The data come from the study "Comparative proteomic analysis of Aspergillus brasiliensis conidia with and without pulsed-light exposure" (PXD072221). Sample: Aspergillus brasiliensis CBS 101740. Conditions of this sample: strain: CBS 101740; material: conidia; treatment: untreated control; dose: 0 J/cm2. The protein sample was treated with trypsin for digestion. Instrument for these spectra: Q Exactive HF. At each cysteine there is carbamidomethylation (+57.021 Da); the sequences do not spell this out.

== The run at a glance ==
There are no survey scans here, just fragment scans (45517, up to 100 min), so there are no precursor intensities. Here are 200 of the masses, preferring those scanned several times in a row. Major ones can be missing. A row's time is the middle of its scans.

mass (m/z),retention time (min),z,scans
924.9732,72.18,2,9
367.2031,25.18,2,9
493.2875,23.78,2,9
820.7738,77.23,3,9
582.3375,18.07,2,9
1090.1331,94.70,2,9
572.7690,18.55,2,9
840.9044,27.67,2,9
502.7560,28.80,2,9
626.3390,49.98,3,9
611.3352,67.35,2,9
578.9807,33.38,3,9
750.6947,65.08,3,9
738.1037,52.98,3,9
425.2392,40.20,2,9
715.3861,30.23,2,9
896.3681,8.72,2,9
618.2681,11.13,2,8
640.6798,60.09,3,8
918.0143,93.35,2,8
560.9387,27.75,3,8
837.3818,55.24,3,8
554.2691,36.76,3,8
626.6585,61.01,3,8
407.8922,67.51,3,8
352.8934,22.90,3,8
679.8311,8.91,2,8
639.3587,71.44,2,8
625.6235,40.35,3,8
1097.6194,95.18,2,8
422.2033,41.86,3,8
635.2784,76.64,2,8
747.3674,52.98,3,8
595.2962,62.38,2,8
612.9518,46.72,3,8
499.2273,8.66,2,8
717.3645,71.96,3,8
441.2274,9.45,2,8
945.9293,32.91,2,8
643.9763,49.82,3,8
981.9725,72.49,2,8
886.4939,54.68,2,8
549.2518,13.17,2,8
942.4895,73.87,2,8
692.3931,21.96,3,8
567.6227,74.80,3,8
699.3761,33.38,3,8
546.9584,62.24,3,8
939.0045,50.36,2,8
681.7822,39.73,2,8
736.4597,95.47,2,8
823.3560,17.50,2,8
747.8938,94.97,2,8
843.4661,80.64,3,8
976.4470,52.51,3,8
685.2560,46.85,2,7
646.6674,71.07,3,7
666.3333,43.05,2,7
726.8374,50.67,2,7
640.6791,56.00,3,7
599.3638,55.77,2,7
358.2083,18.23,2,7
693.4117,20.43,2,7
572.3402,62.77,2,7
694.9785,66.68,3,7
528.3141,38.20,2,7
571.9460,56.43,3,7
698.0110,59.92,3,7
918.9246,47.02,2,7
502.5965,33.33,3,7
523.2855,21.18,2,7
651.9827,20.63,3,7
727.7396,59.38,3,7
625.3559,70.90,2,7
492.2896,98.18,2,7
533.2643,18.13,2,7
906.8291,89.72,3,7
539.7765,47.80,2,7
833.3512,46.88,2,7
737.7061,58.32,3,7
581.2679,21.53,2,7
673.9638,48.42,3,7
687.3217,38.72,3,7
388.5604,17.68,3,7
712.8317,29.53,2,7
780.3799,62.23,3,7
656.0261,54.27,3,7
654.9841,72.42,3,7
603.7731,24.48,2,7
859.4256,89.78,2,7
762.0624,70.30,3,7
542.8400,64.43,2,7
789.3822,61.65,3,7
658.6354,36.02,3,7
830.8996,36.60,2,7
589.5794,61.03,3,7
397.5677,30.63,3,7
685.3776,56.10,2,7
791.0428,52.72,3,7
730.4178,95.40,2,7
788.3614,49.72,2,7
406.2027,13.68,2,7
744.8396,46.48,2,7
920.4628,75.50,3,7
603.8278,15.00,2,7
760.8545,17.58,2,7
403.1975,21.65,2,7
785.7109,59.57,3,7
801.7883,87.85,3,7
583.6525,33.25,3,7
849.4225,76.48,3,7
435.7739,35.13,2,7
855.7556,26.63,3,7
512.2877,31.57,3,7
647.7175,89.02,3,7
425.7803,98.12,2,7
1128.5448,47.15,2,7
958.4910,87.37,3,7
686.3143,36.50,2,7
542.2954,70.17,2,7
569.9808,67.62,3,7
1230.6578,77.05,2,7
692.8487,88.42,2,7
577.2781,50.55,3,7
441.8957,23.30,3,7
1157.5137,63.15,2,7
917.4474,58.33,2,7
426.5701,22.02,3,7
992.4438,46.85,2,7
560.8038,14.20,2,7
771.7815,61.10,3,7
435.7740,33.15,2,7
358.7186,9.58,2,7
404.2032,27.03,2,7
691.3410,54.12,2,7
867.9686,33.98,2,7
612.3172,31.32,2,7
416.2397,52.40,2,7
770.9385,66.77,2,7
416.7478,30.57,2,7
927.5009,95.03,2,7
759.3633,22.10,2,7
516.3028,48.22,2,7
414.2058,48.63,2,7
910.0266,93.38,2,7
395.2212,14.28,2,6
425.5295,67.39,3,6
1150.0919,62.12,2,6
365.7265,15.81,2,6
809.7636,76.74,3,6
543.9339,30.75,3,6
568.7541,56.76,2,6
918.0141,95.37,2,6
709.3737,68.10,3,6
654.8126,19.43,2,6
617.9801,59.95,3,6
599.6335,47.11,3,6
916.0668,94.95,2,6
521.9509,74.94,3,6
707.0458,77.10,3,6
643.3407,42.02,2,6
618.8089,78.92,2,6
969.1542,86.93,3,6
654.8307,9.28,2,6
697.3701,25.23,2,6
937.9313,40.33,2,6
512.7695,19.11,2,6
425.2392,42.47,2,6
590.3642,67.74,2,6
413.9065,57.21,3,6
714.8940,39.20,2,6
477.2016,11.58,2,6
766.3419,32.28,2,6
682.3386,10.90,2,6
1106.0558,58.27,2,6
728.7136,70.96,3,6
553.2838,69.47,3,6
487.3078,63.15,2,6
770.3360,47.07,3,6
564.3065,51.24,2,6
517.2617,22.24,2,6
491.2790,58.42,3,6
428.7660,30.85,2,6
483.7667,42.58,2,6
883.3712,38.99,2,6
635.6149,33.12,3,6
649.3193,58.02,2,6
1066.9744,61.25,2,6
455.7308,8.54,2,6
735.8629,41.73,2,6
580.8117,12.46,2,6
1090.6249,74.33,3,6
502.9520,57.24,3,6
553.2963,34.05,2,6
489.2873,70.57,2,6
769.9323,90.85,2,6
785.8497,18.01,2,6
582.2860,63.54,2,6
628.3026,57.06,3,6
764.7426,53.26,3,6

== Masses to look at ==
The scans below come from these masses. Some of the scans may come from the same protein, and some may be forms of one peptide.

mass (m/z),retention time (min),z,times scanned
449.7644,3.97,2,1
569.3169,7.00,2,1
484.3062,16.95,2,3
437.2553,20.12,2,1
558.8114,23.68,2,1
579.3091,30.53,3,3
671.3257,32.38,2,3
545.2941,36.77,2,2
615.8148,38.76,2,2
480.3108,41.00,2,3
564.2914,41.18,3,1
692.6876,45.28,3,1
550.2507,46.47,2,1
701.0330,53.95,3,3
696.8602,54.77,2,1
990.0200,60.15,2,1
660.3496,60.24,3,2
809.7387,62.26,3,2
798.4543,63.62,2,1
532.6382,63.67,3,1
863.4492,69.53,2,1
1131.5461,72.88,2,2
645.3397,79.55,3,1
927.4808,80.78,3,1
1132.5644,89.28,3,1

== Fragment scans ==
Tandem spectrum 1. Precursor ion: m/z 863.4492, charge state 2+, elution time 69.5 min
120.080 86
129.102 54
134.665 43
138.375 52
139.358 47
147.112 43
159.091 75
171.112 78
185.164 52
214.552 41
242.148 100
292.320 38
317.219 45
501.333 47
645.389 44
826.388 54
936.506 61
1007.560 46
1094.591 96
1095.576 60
What it could be: {"VAAFGWSAGYAGSALAVK": "confident"}
Source protein: Saccharopine dehydrogenase [NAD(+), L-lysine-forming] (ASPBRDRAFT_51745, A0A1L9UWK4)
Fragment assignments: 147.112 y1 | 317.219 y3 | 501.333 y5 | 645.389 y7 | 936.506 y10 | 1007.560 y11 | 1094.591 y12 | 171.112 b2 | 242.148 b3 | 129.102 y1-H2O | 120.080 imm. F | 159.091 imm. W

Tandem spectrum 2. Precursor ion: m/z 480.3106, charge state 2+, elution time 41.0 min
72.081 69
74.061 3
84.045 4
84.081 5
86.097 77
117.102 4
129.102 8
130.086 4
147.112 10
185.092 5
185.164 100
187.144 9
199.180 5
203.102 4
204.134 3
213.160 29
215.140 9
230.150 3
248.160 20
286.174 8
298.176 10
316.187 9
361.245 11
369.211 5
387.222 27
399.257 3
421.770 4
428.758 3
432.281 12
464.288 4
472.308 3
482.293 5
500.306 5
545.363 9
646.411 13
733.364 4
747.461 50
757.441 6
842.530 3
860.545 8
What it could be: {"VLTTLAITK": "confident"}
Source protein: Peptidase M24 domain-containing protein (ASPBRDRAFT_210969, A0A1L9U6A5)
Fragment assignments: 147.112 y1 | 248.160 y2 | 361.245 y3 | 432.281 y4 | 545.363 y5 | 646.411 y6 | 747.461 y7 | 860.545 y8 | 213.160 b2 | 129.102 y1-H2O | 130.086 y1-NH3 | 230.150 y2-H2O | 842.530 y8-H2O | 421.770 y8-H2O++ | 185.164 a2 | 185.092 internal-TT-H2O | 187.144 internal-LT-CO | 203.102 internal-TT | 215.140 internal-LT | 286.174 internal-TLA | 298.176 internal-LTT-H2O | 316.187 internal-LTT | 387.222 internal-TTLA | 399.257 internal-TLAI | 72.081 imm. V | 74.061 imm. T | 84.081 imm. K-NH3 | 86.097 imm. L/I

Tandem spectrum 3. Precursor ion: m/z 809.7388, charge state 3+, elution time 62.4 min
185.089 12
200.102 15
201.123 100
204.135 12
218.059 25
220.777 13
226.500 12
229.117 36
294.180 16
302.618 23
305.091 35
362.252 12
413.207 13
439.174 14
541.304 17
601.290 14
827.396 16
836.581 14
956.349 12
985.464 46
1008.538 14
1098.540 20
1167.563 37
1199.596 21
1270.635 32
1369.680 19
What it could be: {"DITTGEEIAQVATISANGDTHVGK": "fairly confident"}
Source protein: Heat shock protein 60 (ASPBRDRAFT_47855, A0A1L9U6L5)
Fragment assignments: 204.135 y2 | 541.304 y5 | 827.396 y8 | 985.464 y10 | 1098.540 y11 | 1199.596 y12 | 1270.635 y13 | 229.117 b2 | 413.207 b4-H2O | 201.123 a2 | 200.102 internal-AQ

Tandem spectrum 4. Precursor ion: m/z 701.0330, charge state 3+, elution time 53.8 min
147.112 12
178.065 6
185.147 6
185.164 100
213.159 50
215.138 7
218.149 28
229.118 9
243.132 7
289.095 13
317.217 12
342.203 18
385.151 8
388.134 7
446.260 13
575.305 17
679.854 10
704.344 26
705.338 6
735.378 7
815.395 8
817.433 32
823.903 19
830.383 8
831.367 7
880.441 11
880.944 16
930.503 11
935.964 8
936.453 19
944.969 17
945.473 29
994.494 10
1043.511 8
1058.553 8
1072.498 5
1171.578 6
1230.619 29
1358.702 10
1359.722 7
What it could be: {"IVELCQKGDQLLEEEVAK": "confident"}
Source protein: Peptidase M24 domain-containing protein (ASPBRDRAFT_210969, A0A1L9U6A5)
Fragment assignments: 147.112 y1 | 218.149 y2 | 317.217 y3 | 446.260 y4 | 575.305 y5 | 704.344 y6 | 817.433 y7 | 930.503 y8 | 1058.553 y9 | 1230.619 y11 | 1358.702 y12 | 679.854 y12++ | 823.903 y14++ | 880.441 y15++ | 944.969 y16++ | 994.494 y17++ | 213.159 b2 | 342.203 b3 | 1043.511 b9 | 1171.578 b10 | 735.378 y13-NH3++ | 815.395 y14-NH3++ | 935.964 y16-H2O++ | 936.453 y16-NH3++ | 185.164 a2 | 215.138 internal-EL-CO | 229.118 internal-VE | 243.132 internal-EL | 289.095 internal-CQ | 388.134 internal-EEE | 880.944 y15++ isotope | 945.473 y16++ isotope

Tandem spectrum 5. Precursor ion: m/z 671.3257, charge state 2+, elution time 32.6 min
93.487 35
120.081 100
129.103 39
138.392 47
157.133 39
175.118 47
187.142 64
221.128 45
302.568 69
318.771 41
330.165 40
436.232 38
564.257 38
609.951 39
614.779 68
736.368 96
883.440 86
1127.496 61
What it could be: {"LTDEFGKDFNR": "confident"}
Source protein: Heat shock protein 60 (ASPBRDRAFT_47855, A0A1L9U6L5)
Fragment assignments: 175.118 y1 | 436.232 y3 | 736.368 y6 | 883.440 y7 | 1127.496 y9 | 564.257 y9++ | 614.779 y10++ | 330.165 b3 | 187.142 a2 | 120.081 imm. F

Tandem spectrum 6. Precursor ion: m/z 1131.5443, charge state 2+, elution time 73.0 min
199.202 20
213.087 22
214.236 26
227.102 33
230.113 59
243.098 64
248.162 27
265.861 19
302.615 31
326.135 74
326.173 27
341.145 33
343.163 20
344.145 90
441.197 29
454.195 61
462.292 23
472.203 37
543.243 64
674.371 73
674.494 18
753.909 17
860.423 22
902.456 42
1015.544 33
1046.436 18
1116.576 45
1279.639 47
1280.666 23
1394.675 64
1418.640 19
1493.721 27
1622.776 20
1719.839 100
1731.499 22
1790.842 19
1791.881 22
What it could be: {"(ac)-AETQAPEVDYTLNNPDTLTK": "confident"}
Source protein: Peptidase M24 domain-containing protein (ASPBRDRAFT_210969, A0A1L9U6A5)
Fragment assignments: 248.162 y2 | 462.292 y4 | 674.371 y6 | 902.456 y8 | 1015.544 y9 | 1116.576 y10 | 1279.639 y11 | 1394.675 y12 | 1493.721 y13 | 1622.776 y14 | 1719.839 y15 | 860.423 y15++ | 243.098 b2 | 344.145 b3 | 472.203 b4 | 543.243 b5 | 326.135 b3-H2O | 454.195 b4-H2O | 213.087 internal-PD | 227.102 internal-PE | 230.113 internal-TQ | 326.173 internal-PEV | 441.197 internal-PEVD

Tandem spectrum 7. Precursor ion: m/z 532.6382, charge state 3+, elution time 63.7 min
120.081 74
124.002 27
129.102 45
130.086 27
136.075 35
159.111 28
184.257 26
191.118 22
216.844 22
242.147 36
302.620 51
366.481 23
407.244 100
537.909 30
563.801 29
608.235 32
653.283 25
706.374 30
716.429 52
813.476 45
What it could be: {"AAVEEGILPGGGTALLK": "tentative"}
Source protein: Heat shock protein 60 (ASPBRDRAFT_47855, A0A1L9U6L5), if the peptide is right
Fragment assignments: 716.429 y8 | 813.476 y9 | 407.244 y9++ | 242.147 b3 | 129.102 y1-H2O | 130.086 y1-NH3

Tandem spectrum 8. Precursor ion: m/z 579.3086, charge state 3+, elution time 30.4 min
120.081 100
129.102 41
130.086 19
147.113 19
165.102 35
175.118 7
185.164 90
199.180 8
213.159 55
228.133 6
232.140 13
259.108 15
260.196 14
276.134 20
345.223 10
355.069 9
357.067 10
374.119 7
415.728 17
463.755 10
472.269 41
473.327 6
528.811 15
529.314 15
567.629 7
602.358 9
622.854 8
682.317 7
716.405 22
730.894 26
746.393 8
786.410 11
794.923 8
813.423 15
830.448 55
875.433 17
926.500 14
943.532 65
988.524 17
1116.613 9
What it could be: {"FQTDKKIEDEEILK": "confident"}
Source protein: Peptidase M24 domain-containing protein (ASPBRDRAFT_210969, A0A1L9U6A5)
Fragment assignments: 147.113 y1 | 260.196 y2 | 746.393 y6 | 875.433 y7 | 988.524 y8 | 1116.613 y9 | 622.854 y10++ | 730.894 y12++ | 794.923 y13++ | 276.134 b2 | 682.317 b11++ | 129.102 y1-H2O | 130.086 y1-NH3 | 259.108 b2-NH3 | 374.119 internal-EDE | 120.081 imm. F

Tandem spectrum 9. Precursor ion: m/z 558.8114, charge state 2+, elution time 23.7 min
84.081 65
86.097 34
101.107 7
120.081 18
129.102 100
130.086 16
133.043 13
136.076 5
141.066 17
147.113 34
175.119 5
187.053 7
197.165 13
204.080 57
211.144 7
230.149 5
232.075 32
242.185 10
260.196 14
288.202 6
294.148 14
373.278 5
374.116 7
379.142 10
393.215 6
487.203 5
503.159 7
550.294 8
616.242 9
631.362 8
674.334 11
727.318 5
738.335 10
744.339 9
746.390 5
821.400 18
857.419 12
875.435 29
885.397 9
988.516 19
Compared with scan 8, the neutral mass is about 619.30 Da lighter. Recurring here: scan 8's y1, y2, y6, y7 and y8.
What it could be: {"KIEDEEILK": "confident"}
Source protein: Peptidase M24 domain-containing protein (ASPBRDRAFT_210969, A0A1L9U6A5)
Fragment assignments: 147.113 y1 | 260.196 y2 | 373.278 y3 | 631.362 y5 | 746.390 y6 | 875.435 y7 | 988.516 y8 | 242.185 b2 | 744.339 b6 | 857.419 b7 | 129.102 y1-H2O | 130.086 y1-NH3 | 727.318 b6-NH3 | 101.107 a1 | 550.294 parent-NH3++ | 374.116 internal-EDE | 487.203 internal-IEDE | 503.159 internal-EDEE | 84.081 imm. K-NH3 | 86.097 imm. L/I
Likely also present: CAFTEDVM(ox)K (2+), giving 232.075 b2 | 294.148 y2 | 379.142 b3 | 393.215 y3 | 738.335 y6 | 885.397 y7

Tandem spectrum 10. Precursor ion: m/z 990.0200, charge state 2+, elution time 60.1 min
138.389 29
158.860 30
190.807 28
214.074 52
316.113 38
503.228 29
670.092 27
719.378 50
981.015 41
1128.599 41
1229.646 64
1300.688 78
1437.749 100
What it could be: {"EADLIHATHYANELLLR": "fairly confident"}
Source protein: Peptidase M24 domain-containing protein (ASPBRDRAFT_210969, A0A1L9U6A5)
Fragment assignments: 1128.599 y9 | 1229.646 y10 | 1300.688 y11 | 1437.749 y12 | 719.378 y12++ | 316.113 b3 | 981.015 parent-H2O++

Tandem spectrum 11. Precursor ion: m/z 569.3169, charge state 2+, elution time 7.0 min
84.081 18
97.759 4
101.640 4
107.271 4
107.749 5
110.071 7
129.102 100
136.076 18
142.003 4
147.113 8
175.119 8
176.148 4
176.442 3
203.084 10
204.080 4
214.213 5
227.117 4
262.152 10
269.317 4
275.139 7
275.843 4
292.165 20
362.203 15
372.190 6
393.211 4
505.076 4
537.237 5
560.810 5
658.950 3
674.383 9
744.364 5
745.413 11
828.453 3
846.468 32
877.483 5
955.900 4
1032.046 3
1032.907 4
What it could be: {"YKTAAQISQK": "confident"}
Source protein: Peptidase M24 domain-containing protein (ASPBRDRAFT_210969, A0A1L9U6A5)
Fragment assignments: 147.113 y1 | 362.203 y3 | 674.383 y6 | 745.413 y7 | 846.468 y8 | 292.165 b2 | 393.211 b3 | 129.102 y1-H2O | 828.453 y8-H2O | 275.139 b2-NH3 | 372.190 internal-TAAQ | 84.081 imm. K-NH3 | 136.076 imm. Y

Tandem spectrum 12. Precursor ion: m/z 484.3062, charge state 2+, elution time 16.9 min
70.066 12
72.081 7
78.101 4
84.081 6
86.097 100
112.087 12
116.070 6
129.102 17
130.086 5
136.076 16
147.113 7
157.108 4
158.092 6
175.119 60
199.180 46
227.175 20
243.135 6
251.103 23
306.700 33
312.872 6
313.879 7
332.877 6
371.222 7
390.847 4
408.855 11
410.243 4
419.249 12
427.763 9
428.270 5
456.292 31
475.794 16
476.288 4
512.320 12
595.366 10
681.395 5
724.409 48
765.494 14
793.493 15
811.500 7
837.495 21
What it could be: {"ILERPLAR": "confident"}
Source protein: Peptidase M24 domain-containing protein (ASPBRDRAFT_210969, A0A1L9U6A5)
Fragment assignments: 175.119 y1 | 456.292 y4 | 306.700 y5++ | 371.222 y6++ | 427.763 y7++ | 227.175 b2 | 512.320 b4 | 793.493 b7 | 157.108 y1-H2O | 158.092 y1-NH3 | 595.366 y5-NH3 | 724.409 y6-NH3 | 837.495 y7-NH3 | 419.249 y7-NH3++ | 199.180 a2 | 765.494 a7 | 475.794 parent-NH3++ | 243.135 internal-LE | 70.066 imm. P | 86.097 imm. L/I | 112.087 imm. R-NH3

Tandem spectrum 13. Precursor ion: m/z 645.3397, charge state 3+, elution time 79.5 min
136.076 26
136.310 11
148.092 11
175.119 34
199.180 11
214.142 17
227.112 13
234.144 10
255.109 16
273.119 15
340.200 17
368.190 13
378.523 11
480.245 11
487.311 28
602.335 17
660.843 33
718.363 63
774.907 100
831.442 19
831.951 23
What it could be: {"GGGTLLDLEFLTDDVGRR": "fairly confident"}
Source protein: Saccharopine dehydrogenase [NAD(+), L-lysine-forming] (ASPBRDRAFT_51745, A0A1L9UWK4)
Fragment assignments: 175.119 y1 | 487.311 y4 | 602.335 y5 | 660.843 y11++ | 718.363 y12++ | 774.907 y13++ | 831.442 y14++ | 273.119 b4 | 255.109 b4-H2O | 368.190 b5-H2O | 831.951 y14++ isotope

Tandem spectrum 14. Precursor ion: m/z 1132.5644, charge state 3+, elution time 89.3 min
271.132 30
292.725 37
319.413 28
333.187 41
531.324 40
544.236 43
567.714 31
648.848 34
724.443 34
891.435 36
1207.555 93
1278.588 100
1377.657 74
What it could be: {"IQLGAQIDGFGTIVCDMVVVADSNSSADVVTGR selected as M+1": "tentative"}
Source protein: Peptidase M24 domain-containing protein (ASPBRDRAFT_210969, A0A1L9U6A5), if the peptide is right
Fragment assignments: 333.187 y3 | 531.324 y5 | 1207.555 y12 | 1278.588 y13 | 1377.657 y14

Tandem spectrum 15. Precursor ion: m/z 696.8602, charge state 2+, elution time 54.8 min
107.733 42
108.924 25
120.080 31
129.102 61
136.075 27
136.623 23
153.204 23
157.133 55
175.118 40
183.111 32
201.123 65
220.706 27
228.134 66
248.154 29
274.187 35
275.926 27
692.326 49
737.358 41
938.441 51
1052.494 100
What it could be: {"GVAINFVTSDDVR": "confident"}
Source protein: ATP-dependent RNA helicase FAL1 (ASPBRDRAFT_71910, A0A1L9UW26)
Fragment assignments: 175.118 y1 | 274.187 y2 | 692.326 y6 | 938.441 y8 | 1052.494 y9 | 228.134 b3 | 129.102 a2 | 183.111 internal-VT-H2O | 201.123 internal-VT | 120.080 imm. F

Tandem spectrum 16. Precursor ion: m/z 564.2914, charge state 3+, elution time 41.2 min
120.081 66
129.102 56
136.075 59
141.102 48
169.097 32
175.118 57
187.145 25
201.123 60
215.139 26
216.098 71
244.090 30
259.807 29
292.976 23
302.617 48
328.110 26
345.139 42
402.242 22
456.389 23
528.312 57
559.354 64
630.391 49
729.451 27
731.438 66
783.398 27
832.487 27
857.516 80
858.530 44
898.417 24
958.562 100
What it could be: {"TNEIAGDGTTTATVLAR": "fairly confident"}
Source protein: Heat shock protein 60 (ASPBRDRAFT_47855, A0A1L9U6L5)
Fragment assignments: 175.118 y1 | 559.354 y5 | 630.391 y6 | 731.438 y7 | 832.487 y8 | 216.098 b2 | 345.139 b3 | 328.110 b3-NH3 | 244.090 internal-AGD

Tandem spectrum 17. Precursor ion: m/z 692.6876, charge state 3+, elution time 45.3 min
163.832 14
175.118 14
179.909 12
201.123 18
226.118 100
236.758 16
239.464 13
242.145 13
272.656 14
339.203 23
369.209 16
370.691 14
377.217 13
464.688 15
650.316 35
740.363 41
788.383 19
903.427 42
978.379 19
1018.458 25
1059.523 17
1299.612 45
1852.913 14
What it could be: {"VNPQLPQPAIDYPHETTR": "fairly confident"}
Source protein: 6-methylsalicylate decarboxylase (ASPBRDRAFT_119215, A0A1L9URW6)
Fragment assignments: 175.118 y1 | 377.217 y3 | 740.363 y6 | 370.691 y6++ | 903.427 y7 | 1018.458 y8 | 1299.612 y11 | 650.316 y11++ | 226.118 internal-PQ | 339.203 internal-PQL

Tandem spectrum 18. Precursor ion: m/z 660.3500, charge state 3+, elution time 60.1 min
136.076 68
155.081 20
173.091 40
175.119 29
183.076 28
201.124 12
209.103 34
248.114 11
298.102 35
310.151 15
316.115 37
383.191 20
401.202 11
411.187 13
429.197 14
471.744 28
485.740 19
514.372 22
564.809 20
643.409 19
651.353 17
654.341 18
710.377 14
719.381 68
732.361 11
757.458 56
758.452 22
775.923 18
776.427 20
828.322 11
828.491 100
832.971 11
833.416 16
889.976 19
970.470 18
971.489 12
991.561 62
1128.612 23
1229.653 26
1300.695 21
Same neutral mass as scan 10, in a different charge state and at about the same time. The peaks in common include scan 10's b3, y9, y10, y11 and y12++.
What it could be: {"EADLIHATHYANELLLR": "confident"}
Source protein: Peptidase M24 domain-containing protein (ASPBRDRAFT_210969, A0A1L9U6A5)
Fragment assignments: 175.119 y1 | 514.372 y4 | 643.409 y5 | 757.458 y6 | 828.491 y7 | 991.561 y8 | 1128.612 y9 | 564.809 y9++ | 1229.653 y10 | 1300.695 y11 | 719.381 y12++ | 775.923 y13++ | 889.976 y15++ | 316.115 b3 | 429.197 b4 | 710.377 y12-H2O++ | 183.076 b2-H2O | 298.102 b3-H2O | 411.187 b4-H2O | 732.361 b7-H2O | 833.416 b8-H2O | 970.470 b9-H2O | 485.740 b9-H2O++ | 173.091 a2 | 401.202 a4 | 654.341 parent-H2O+++ | 209.103 internal-HA | 310.151 internal-HAT | 136.076 imm. Y | 776.427 y13++ isotope

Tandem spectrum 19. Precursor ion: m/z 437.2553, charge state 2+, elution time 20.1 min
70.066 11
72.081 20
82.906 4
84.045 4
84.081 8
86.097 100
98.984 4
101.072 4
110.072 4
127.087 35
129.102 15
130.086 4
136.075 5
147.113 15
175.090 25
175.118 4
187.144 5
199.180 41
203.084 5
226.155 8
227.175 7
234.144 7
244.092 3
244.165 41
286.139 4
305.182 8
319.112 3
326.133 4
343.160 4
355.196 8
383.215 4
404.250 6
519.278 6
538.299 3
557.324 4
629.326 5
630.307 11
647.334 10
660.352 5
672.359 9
What it could be: {"LLQDVASK": "confident"}
Source protein: Heat shock protein 60 (ASPBRDRAFT_47855, A0A1L9U6L5)
Fragment assignments: 147.113 y1 | 234.144 y2 | 305.182 y3 | 404.250 y4 | 519.278 y5 | 647.334 y6 | 227.175 b2 | 129.102 y1-H2O | 130.086 y1-NH3 | 629.326 y6-H2O | 630.307 y6-NH3 | 199.180 a2 | 244.092 internal-QD | 286.139 internal-DVA | 343.160 internal-QDV | 72.081 imm. V | 84.045 imm. Q-NH3 | 84.081 imm. K-NH3 | 86.097 imm. L/I | 101.072 imm. Q

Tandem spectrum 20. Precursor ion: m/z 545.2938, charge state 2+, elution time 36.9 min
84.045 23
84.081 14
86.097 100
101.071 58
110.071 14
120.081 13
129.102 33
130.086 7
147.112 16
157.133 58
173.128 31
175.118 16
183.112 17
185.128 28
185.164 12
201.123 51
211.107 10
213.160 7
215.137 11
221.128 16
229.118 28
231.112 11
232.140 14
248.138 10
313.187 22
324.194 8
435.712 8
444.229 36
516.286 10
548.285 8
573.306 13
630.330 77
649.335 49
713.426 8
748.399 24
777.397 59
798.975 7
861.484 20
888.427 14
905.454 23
What it could be: {"AIQFGGGNIGR": "confident"}
Source protein: Mannitol-1-phosphate 5-dehydrogenase (ASPBRDRAFT_117349, A0A1L9UX80)
Fragment assignments: 175.118 y1 | 232.140 y2 | 516.286 y5 | 573.306 y6 | 630.330 y7 | 777.397 y8 | 905.454 y9 | 185.128 b2 | 313.187 b3 | 888.427 y9-NH3 | 157.133 a2 | 84.045 imm. Q-NH3 | 86.097 imm. L/I | 101.071 imm. Q | 120.081 imm. F

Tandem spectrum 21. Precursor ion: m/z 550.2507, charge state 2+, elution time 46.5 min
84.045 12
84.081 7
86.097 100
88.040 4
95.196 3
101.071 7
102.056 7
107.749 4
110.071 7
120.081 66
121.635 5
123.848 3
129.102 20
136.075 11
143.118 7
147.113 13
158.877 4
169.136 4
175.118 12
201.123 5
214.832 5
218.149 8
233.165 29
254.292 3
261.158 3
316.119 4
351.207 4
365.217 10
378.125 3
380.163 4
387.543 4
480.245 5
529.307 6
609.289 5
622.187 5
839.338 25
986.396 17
What it could be: {"IFDDEDFAK": "confident"}
Source protein: Saccharopine dehydrogenase [NAD(+), L-lysine-forming] (ASPBRDRAFT_51745, A0A1L9UWK4)
Fragment assignments: 147.113 y1 | 218.149 y2 | 365.217 y3 | 480.245 y4 | 609.289 y5 | 839.338 y7 | 986.396 y8 | 261.158 b2 | 129.102 y1-H2O | 201.123 y2-NH3 | 233.165 a2 | 378.125 internal-FDD | 84.045 imm. E-H2O | 84.081 imm. K-NH3 | 86.097 imm. L/I | 88.040 imm. D | 102.056 imm. E | 120.081 imm. F

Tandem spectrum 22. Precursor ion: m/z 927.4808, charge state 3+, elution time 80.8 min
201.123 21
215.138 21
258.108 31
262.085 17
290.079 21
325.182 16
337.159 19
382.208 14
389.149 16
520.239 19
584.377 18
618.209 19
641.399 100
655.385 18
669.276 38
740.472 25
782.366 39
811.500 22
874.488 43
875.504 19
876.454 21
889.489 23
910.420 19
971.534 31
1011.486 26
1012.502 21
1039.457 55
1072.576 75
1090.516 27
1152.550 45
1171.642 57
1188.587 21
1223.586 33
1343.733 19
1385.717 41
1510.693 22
What it could be: {"THESDVIQEIATADVVTCAVGPNILK": "confident"}
Source protein: Mannitol-1-phosphate 5-dehydrogenase (ASPBRDRAFT_117349, A0A1L9UX80)
Fragment assignments: 584.377 y5 | 641.399 y6 | 740.472 y7 | 811.500 y8 | 971.534 y9 | 1072.576 y10 | 1171.642 y11 | 669.276 b6 | 782.366 b7 | 910.420 b8 | 1039.457 b9 | 520.239 b9++ | 1152.550 b10 | 1223.586 b11 | 1510.693 b14 | 1090.516 b21-NH3++ | 201.123 internal-VT | 258.108 internal-QE | 262.085 internal-TC | 382.208 internal-GPNI

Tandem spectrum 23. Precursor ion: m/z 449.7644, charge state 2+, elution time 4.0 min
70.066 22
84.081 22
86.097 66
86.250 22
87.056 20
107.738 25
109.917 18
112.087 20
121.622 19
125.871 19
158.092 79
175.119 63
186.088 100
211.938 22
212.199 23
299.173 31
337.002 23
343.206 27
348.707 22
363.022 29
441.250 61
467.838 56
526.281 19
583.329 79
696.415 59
What it could be: {"NAITRPAR": "fairly confident"}
Source protein: Heat shock protein 60 (ASPBRDRAFT_47855, A0A1L9U6L5)
Fragment assignments: 175.119 y1 | 343.206 y3 | 186.088 b2 | 299.173 b3 | 583.329 y5-NH3 | 696.415 y6-NH3 | 348.707 y6-NH3++ | 87.056 a1 | 158.092 a2 | 441.250 parent-NH3++ | 70.066 imm. P | 86.097 imm. L/I | 112.087 imm. R-NH3

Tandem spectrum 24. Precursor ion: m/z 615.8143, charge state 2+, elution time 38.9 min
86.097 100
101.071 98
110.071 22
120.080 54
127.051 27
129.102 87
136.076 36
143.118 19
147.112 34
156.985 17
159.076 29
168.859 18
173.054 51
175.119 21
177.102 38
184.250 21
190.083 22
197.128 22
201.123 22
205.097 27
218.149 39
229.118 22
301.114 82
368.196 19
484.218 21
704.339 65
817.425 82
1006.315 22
Against scan 4, this peptide measures about 870.46 Da lighter. The peaks in common include that scan's y1, y2, y6 and y7. Moved by the same mass: that scan's b10 to 301.114 (b3 here).
What it could be: {"GDQLLEEEVAK": "confident"}
Source protein: Peptidase M24 domain-containing protein (ASPBRDRAFT_210969, A0A1L9U6A5)
Fragment assignments: 147.112 y1 | 218.149 y2 | 704.339 y6 | 817.425 y7 | 173.054 b2 | 301.114 b3 | 129.102 y1-H2O | 201.123 y2-NH3 | 229.118 internal-EV | 86.097 imm. L/I | 101.071 imm. Q

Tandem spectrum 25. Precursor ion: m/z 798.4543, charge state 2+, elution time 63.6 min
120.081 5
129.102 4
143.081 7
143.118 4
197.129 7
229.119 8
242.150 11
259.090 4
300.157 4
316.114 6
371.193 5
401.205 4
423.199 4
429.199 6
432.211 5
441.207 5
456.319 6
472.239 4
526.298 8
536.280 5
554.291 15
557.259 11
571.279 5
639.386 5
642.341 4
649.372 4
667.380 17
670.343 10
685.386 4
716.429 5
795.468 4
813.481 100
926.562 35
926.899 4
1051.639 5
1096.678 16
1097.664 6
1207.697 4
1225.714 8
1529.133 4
What it could be: {"AAVEEGILPGGGTALLK": "confident"}
Source protein: Heat shock protein 60 (ASPBRDRAFT_47855, A0A1L9U6L5)
Fragment assignments: 716.429 y8 | 813.481 y9 | 926.562 y10 | 1096.678 y12 | 1225.714 y13 | 143.081 b2 | 242.150 b3 | 371.193 b4 | 557.259 b6 | 670.343 b7 | 129.102 y1-H2O | 795.468 y9-H2O | 1207.697 y13-H2O | 642.341 a7 | 229.119 internal-VE | 259.090 internal-EE | 300.157 internal-AVE | 316.114 internal-EEG | 429.199 internal-AVEE | 441.207 internal-PGGGTA

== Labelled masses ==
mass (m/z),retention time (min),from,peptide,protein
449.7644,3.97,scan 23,NAITRPAR,Heat shock protein 60 (A0A1L9U6L5)
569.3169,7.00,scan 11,YKTAAQISQK,Peptidase M24 domain-containing protein (A0A1L9U6A5)
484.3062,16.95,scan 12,ILERPLAR,Peptidase M24 domain-containing protein (A0A1L9U6A5)
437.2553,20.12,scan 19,LLQDVASK,Heat shock protein 60 (A0A1L9U6L5)
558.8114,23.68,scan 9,KIEDEEILK,Peptidase M24 domain-containing protein (A0A1L9U6A5)
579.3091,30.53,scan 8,FQTDKKIEDEEILK,Peptidase M24 domain-containing protein (A0A1L9U6A5)
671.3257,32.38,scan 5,LTDEFGKDFNR,Heat shock protein 60 (A0A1L9U6L5)
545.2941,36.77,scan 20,AIQFGGGNIGR,Mannitol-1-phosphate 5-dehydrogenase (A0A1L9UX80)
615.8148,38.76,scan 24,GDQLLEEEVAK,Peptidase M24 domain-containing protein (A0A1L9U6A5)
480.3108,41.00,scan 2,VLTTLAITK,Peptidase M24 domain-containing protein (A0A1L9U6A5)
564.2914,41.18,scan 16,TNEIAGDGTTTATVLAR,Heat shock protein 60 (A0A1L9U6L5)
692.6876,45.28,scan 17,VNPQLPQPAIDYPHETTR,6-methylsalicylate decarboxylase (A0A1L9URW6)
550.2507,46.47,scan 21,IFDDEDFAK,"Saccharopine dehydrogenase [NAD(+), L-lysine-forming] (A0A1L9UWK4)"
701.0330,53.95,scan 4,IVELCQKGDQLLEEEVAK,Peptidase M24 domain-containing protein (A0A1L9U6A5)
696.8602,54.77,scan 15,GVAINFVTSDDVR,ATP-dependent RNA helicase FAL1 (A0A1L9UW26)
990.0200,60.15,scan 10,EADLIHATHYANELLLR,Peptidase M24 domain-containing protein (A0A1L9U6A5)
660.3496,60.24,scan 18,EADLIHATHYANELLLR,Peptidase M24 domain-containing protein (A0A1L9U6A5)
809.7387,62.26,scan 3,DITTGEEIAQVATISANGDTHVGK,Heat shock protein 60 (A0A1L9U6L5)
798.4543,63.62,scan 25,AAVEEGILPGGGTALLK,Heat shock protein 60 (A0A1L9U6L5)
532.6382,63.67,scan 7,AAVEEGILPGGGTALLK (uncertain),"Heat shock protein 60 (A0A1L9U6L5), if the peptide is right"
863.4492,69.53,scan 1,VAAFGWSAGYAGSALAVK,"Saccharopine dehydrogenase [NAD(+), L-lysine-forming] (A0A1L9UWK4)"
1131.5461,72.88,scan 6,(ac)-AETQAPEVDYTLNNPDTLTK,Peptidase M24 domain-containing protein (A0A1L9U6A5)
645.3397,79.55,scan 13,GGGTLLDLEFLTDDVGRR,"Saccharopine dehydrogenase [NAD(+), L-lysine-forming] (A0A1L9UWK4)"
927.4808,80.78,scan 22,THESDVIQEIATADVVTCAVGPNILK,Mannitol-1-phosphate 5-dehydrogenase (A0A1L9UX80)
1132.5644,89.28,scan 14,IQLGAQIDGFGTIVCDMVVVADSNSSADVVTGR selected as M+1 (uncertain),"Peptidase M24 domain-containing protein (A0A1L9U6A5), if the peptide is right"

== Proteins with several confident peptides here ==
- Scans 1, 13 and 21: 3 peptides of Saccharopine dehydrogenase [NAD(+), L-lysine-forming] (ASPBRDRAFT_51745, A0A1L9UWK4). These scans cover residues 45-53 and 114-149 of its 1033 residues.
- Scans 2, 4, 6, 8, 9, 10, 11, 12, 18 and 24: 9 peptides of Peptidase M24 domain-containing protein (ASPBRDRAFT_210969, A0A1L9U6A5). These scans cover residues 2-31, 46-63, 144-160, 339-347 and 364-385 of its 406 residues. Scan 14 may belong here too.
- Scans 3, 5, 16, 19, 23 and 25: 6 peptides of Heat shock protein 60 (ASPBRDRAFT_47855, A0A1L9U6L5). These scans cover residues 105-129, 169-192, 438-454, 479-486 and 503-513 of its 587 residues. Scan 7 may belong here too.
- Scans 20 and 22: 2 peptides of Mannitol-1-phosphate 5-dehydrogenase (ASPBRDRAFT_117349, A0A1L9UX80). These scans cover residues 5-15 and 73-98 of its 388 residues.